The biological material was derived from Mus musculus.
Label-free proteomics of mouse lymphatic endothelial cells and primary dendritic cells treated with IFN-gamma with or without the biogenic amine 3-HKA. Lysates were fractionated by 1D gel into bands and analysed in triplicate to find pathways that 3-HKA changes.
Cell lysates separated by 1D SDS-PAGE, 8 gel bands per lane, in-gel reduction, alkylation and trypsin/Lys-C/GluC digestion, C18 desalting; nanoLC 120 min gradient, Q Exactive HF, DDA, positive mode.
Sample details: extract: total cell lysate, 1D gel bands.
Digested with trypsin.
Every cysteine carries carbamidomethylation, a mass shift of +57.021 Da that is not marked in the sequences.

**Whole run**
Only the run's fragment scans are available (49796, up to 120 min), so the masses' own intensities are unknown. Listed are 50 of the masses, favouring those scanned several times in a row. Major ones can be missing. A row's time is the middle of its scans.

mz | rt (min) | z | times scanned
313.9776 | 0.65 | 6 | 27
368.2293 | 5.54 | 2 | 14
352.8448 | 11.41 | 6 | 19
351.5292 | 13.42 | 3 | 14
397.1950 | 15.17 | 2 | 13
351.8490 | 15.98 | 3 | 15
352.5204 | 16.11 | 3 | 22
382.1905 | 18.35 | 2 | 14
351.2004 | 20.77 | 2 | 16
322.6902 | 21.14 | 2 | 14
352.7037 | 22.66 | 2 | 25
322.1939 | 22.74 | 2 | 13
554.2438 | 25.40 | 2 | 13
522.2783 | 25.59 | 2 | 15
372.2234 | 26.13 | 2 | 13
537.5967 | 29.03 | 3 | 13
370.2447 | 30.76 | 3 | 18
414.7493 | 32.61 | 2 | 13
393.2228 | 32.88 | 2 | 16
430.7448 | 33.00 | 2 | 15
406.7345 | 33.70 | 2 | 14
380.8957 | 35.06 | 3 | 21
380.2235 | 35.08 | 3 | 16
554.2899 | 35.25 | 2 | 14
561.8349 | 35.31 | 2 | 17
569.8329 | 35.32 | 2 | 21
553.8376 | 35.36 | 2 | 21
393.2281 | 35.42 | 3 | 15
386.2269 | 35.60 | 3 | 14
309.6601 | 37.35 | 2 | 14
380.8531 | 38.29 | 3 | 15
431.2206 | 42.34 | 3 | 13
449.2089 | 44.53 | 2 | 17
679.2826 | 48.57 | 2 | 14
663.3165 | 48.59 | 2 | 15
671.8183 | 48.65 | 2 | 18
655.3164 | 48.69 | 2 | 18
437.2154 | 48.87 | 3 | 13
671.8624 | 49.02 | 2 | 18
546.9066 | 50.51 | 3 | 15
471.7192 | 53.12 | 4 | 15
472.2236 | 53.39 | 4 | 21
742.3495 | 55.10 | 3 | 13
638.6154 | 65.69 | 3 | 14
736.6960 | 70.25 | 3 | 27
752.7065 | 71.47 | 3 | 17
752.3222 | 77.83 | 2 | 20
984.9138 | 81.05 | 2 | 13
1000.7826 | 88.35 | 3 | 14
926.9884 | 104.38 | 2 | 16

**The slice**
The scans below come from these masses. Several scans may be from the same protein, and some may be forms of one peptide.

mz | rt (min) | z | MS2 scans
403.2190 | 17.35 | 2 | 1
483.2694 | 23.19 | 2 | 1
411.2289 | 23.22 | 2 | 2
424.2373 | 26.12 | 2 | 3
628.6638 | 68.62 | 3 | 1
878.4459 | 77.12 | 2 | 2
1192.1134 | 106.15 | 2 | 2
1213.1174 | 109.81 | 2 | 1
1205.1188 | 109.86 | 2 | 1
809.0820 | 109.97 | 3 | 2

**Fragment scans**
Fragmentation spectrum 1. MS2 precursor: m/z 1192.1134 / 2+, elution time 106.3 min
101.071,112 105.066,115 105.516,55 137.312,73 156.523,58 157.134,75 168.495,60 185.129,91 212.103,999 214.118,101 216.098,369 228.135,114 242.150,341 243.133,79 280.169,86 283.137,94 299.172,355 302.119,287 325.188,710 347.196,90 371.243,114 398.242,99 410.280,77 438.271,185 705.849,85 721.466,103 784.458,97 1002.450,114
Ions assigned:
y3 347.196
y7 784.458
b2 185.129
b3 299.172
b4 398.242
y2-H2O 242.150
y2-NH3 243.133
a2 157.134
imm Q 101.071
Candidate sequences:
1) ALNVEPDGTGLTCSLAPNILSQL (tentative, 60%)
Source protein: Peroxiredoxin-5, mitochondrial (Prdx5, P99029), if the peptide is right

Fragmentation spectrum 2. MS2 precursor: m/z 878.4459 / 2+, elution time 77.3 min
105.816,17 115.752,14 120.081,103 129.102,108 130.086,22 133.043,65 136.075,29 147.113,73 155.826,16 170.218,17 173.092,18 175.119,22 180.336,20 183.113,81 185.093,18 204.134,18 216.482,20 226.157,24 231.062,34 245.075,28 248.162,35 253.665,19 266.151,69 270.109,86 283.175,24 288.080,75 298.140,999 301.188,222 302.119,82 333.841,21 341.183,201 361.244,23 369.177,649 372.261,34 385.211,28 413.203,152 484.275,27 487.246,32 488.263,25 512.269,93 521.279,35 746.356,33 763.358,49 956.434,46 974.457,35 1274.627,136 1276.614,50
Ions assigned:
y1 147.113
y2 204.134
y3 301.188
y5 487.246
y7 763.358
y12 1274.627
b2 183.113
b3 298.140
b4 369.177
y1-H2O 129.102
y1-NH3 130.086
y3-H2O 283.175
y4-NH3 413.203
y9-NH3 974.457
a4 341.183
int PS 185.093
int PSVEV 512.269
imm F 120.081
Candidate sequences:
1) (+26)-VGDAIPSVEVFEGEPGK (fairly confident, 90%)
Source protein: Peroxiredoxin-5, mitochondrial (Prdx5, P99029)

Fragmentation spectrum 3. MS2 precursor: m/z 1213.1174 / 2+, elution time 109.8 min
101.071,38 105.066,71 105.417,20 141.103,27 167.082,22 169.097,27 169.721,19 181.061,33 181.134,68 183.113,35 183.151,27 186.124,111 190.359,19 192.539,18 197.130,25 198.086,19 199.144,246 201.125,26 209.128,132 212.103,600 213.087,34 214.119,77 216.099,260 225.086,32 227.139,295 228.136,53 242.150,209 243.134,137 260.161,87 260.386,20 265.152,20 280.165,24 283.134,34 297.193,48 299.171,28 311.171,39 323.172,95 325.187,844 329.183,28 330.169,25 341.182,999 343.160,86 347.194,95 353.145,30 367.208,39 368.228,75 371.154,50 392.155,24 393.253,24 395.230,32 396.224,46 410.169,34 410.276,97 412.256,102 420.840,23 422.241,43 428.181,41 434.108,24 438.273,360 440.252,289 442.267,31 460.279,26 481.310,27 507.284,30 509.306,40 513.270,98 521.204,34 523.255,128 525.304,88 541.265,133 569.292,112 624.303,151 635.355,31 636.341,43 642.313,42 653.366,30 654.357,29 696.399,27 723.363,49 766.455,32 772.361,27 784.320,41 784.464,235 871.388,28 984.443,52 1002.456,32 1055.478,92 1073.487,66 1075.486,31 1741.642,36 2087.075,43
Ions assigned:
y2 260.161
y3 347.194
y4 460.279
y7 784.464
b2 227.139
b3 341.182
b4 440.252
b5 569.292
y2-H2O 242.150
y2-NH3 243.134
y3-H2O 329.183
y3-NH3 330.169
y4-H2O 442.267
y7-H2O 766.455
b2-H2O 209.128
b3-H2O 323.172
b4-H2O 422.241
a2 199.144
a4 412.256
int GTG-H2O 198.086
int GTG 216.099
int PNI 325.187
int NVE 343.160
int PDGT 371.154
int LAPN 396.224
int PDGTG 428.181
int PNIL 438.273
int PNILS 525.304
int PDGTGL 541.265
int PNILSQ 653.366
imm Q 101.071
Candidate sequences:
1) (ac)-ALNVEPDGTGLTCSLAPNILSQL (tentative, 40%)
Source protein: Peroxiredoxin-5, mitochondrial (Prdx5, P99029), if the peptide is right

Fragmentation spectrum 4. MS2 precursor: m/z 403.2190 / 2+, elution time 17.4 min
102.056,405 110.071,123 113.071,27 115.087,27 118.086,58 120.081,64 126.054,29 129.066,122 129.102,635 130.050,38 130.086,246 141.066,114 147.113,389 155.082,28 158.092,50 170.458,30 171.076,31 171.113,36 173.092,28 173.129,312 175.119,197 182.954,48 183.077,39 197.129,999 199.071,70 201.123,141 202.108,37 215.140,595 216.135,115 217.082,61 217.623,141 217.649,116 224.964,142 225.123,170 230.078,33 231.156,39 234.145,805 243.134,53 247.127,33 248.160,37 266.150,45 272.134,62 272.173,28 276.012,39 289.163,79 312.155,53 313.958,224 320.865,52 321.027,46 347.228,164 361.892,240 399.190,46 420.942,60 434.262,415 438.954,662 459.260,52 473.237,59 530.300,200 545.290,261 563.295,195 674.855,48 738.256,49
Ions assigned:
y1 147.113
y2 234.145
y3 347.228
y4 434.262
b2 243.134
y1-H2O 129.102
y1-NH3 130.086
y2-H2O 216.135
y5-H2O 545.290
b2-H2O 225.123
a1 102.056
a2 215.140
Candidate sequences:
1) ELESLSK (confident, 98%)
Source protein: Ubiquitin/ISG15-conjugating enzyme E2 L6 (Ube2l6, Q9QZU9)

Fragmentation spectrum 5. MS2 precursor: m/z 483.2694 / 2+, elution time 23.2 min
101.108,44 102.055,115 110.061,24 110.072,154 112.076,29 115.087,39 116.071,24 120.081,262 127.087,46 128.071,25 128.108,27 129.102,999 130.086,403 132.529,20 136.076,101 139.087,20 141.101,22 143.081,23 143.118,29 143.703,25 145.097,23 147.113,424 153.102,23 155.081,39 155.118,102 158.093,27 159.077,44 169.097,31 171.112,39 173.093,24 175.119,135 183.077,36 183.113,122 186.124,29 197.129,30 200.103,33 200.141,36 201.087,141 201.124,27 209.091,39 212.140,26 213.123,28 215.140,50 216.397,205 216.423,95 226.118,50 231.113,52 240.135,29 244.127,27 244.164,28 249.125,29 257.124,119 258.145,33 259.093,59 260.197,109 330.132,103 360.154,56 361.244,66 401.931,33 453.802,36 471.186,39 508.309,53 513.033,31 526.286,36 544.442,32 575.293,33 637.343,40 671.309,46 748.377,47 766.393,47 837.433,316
Ions assigned:
y1 147.113
y2 260.197
y3 361.244
y4 508.309
y5 637.343
y6 766.393
y7 837.433
b2 200.141
y1-H2O 129.102
y1-NH3 130.086
y6-H2O 748.377
b2-NH3 183.113
a1 101.108
imm E 102.055
imm F 120.081
Candidate sequences:
1) KAEEFTLK (confident, 99%)
Source protein: Ubiquitin/ISG15-conjugating enzyme E2 L6 (Ube2l6, Q9QZU9)

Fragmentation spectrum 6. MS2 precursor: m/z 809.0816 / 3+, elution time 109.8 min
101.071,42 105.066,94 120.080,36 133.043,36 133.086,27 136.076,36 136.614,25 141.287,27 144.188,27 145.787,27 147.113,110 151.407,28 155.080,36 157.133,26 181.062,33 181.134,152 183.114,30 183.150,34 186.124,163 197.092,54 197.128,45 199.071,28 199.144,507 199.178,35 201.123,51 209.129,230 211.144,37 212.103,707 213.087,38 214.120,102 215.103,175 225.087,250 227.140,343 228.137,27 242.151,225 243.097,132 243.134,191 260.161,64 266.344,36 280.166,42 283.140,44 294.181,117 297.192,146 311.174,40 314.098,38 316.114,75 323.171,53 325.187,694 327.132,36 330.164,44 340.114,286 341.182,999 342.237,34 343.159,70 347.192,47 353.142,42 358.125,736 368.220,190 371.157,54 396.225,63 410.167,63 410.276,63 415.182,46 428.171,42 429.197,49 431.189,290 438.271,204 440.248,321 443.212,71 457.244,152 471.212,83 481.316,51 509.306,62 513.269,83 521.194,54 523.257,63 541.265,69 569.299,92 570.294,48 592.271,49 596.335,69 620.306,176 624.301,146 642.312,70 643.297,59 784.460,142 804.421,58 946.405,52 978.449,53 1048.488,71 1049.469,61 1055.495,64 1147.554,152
Ions assigned:
y2 260.161
y3 347.192
y7 784.460
b2 227.140
b3 341.182
b4 440.248
b5 569.299
y2-H2O 242.151
y2-NH3 243.134
y3-NH3 330.164
b2-H2O 209.129
b3-H2O 323.171
b10-H2O 978.449
a2 199.144
int APN 283.140
int PNI 325.187
int NVE 343.159
int PDGT 371.157
int LAPN 396.225
int PNIL 438.271
int PDGTGL 541.265
imm Q 101.071
imm C(cam) 133.043
Candidate sequences:
1) (ac)-ALNVEPDGTGLTCSLAPNILSQL (tentative, 40%)
Source protein: Peroxiredoxin-5, mitochondrial (Prdx5, P99029), if the peptide is right

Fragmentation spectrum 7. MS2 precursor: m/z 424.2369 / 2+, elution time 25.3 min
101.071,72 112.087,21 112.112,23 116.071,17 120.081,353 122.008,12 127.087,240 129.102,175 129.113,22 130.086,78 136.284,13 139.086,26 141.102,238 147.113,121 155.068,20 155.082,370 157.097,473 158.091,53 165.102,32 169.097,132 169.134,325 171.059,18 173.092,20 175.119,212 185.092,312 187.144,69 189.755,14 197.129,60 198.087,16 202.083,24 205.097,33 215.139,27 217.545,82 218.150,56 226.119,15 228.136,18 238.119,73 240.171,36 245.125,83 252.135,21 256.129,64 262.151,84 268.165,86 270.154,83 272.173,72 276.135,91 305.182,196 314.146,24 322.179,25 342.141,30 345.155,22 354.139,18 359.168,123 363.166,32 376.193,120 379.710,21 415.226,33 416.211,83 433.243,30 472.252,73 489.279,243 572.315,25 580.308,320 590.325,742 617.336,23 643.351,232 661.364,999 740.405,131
Ions assigned:
y1 147.113
y2 218.150
y3 305.182
y4 433.243
y5 580.308
b2 155.082
b3 268.165
y1-H2O 129.102
y1-NH3 130.086
y4-NH3 416.211
a2 127.087
a3 240.171
int FQS-H2O 345.155
int FQS 363.166
imm Q 101.071
imm F 120.081
Candidate sequences:
1) (+26)-AGIFQSAK (fairly confident, 85%)
Source protein: Cytochrome c oxidase subunit 6C (Cox6c, Q9CPQ1)

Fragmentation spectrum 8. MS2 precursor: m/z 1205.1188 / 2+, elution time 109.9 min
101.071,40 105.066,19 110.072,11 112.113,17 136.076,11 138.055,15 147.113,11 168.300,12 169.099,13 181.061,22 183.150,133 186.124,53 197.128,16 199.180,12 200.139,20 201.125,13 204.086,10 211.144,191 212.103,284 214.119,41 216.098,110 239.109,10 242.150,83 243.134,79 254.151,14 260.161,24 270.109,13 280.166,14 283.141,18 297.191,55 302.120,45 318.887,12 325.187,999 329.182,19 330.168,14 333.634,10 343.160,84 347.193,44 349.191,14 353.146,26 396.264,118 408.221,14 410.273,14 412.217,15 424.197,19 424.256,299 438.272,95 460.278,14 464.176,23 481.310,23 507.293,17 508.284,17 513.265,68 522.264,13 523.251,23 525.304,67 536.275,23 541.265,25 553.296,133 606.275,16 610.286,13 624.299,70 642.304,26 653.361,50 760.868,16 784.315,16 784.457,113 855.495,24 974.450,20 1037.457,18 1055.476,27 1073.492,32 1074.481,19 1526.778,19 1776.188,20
Ions assigned:
y2 260.161
y3 347.193
y4 460.278
y7 784.457
y8 855.495
b2 211.144
b3 325.187
b4 424.256
b5 553.296
y2-H2O 242.150
y2-NH3 243.134
y3-H2O 329.182
y3-NH3 330.168
b5-NH3 536.275
a2 183.150
a3 297.191
a4 396.264
a5 525.304
int AP 169.099
int NV-CO 186.124
int SL 201.125
int PN 212.103
int NV 214.119
int SQ 216.098
int PDG 270.109
int APN 283.141
int NVE 343.160
int PNIL 438.272
int PDGTGL 541.265
int PNILSQ 653.361
imm Q 101.071
Candidate sequences:
1) (+26)-ALNVEPDGTGLTCSLAPNILSQL (tentative, 40%)
Source protein: Peroxiredoxin-5, mitochondrial (Prdx5, P99029), if the peptide is right

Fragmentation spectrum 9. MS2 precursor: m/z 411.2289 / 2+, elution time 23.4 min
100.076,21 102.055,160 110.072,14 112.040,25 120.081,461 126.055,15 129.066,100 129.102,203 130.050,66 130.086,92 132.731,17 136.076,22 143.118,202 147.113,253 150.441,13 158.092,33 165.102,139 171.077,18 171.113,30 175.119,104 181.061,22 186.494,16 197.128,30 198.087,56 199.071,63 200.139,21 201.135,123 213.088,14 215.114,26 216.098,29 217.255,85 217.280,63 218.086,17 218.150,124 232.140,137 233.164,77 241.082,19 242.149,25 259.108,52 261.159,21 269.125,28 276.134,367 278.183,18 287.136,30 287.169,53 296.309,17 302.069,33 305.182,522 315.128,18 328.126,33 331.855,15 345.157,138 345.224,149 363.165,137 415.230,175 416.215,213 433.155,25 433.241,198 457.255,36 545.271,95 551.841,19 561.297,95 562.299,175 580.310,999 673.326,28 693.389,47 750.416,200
Relative to scan 7, this peptide measures about 26.02 Da lighter. Recurring here: that scan's y1, y2, y3, y4 and y5. Shifted by that mass: scan 7's b2 to 129.066, b3 to 242.149.
Ions assigned:
y1 147.113
y2 218.150
y3 305.182
y4 433.241
y5 580.310
y6 693.389
y7 750.416
b2 129.066
b3 242.149
y1-H2O 129.102
y1-NH3 130.086
y2-H2O 200.139
y3-H2O 287.169
y4-H2O 415.230
y4-NH3 416.215
y5-H2O 562.299
int GI-CO 143.118
int GI 171.113
int QS-H2O 198.087
int QS 216.098
int IF-CO 233.164
int IF 261.159
int QSA-H2O 269.125
int FQ 276.134
int QSA 287.136
int FQS-H2O 345.157
int FQS 363.165
imm F 120.081
Candidate sequences:
1) AGIFQSAK (confident, 99%)
Source protein: Cytochrome c oxidase subunit 6C (Cox6c, Q9CPQ1)

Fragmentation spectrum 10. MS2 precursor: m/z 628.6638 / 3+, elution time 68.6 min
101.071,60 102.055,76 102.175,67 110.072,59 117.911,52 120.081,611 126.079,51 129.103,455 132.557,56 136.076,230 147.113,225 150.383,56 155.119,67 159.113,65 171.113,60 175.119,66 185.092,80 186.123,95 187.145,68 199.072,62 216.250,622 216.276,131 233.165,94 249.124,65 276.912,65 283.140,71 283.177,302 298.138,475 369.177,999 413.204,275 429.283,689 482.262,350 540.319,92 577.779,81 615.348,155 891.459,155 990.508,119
Ions assigned:
y1 147.113
y4 429.283
y6 615.348
y8 891.459
b3 298.138
b4 369.177
b5 482.262
y1-H2O 129.103
y5-H2O 540.319
a2 155.119
int PS 185.092
int GK 186.123
int PGK 283.177
int PSVE 413.204
imm E 102.055
imm F 120.081
Candidate sequences:
1) (+26)-VGDAIPSVEVFEGEPGKK (tentative, 40%)
Source protein: Peroxiredoxin-5, mitochondrial (Prdx5, P99029), if the peptide is right

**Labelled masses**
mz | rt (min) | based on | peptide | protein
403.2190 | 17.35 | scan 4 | ELESLSK | Ube2l6
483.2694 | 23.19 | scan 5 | KAEEFTLK | Ube2l6
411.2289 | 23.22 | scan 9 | AGIFQSAK | Cox6c
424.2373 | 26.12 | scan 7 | (+26)-AGIFQSAK | Cox6c
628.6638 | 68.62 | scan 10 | (+26)-VGDAIPSVEVFEGEPGKK (only a guess) | Prdx5, if the peptide is right
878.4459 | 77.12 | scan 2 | (+26)-VGDAIPSVEVFEGEPGK | Prdx5
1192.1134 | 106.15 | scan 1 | ALNVEPDGTGLTCSLAPNILSQL (uncertain) | Prdx5, if the peptide is right
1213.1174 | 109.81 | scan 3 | (ac)-ALNVEPDGTGLTCSLAPNILSQL (only a guess) | Prdx5, if the peptide is right
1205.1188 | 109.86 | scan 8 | (+26)-ALNVEPDGTGLTCSLAPNILSQL (only a guess) | Prdx5, if the peptide is right
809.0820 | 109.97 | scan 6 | (ac)-ALNVEPDGTGLTCSLAPNILSQL (only a guess) | Prdx5, if the peptide is right

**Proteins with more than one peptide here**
- Scans 4 and 5: 2 peptides of Ubiquitin/ISG15-conjugating enzyme E2 L6 (Ube2l6, Q9QZU9). These scans cover residues 10-16 and 139-146 of its 153 residues.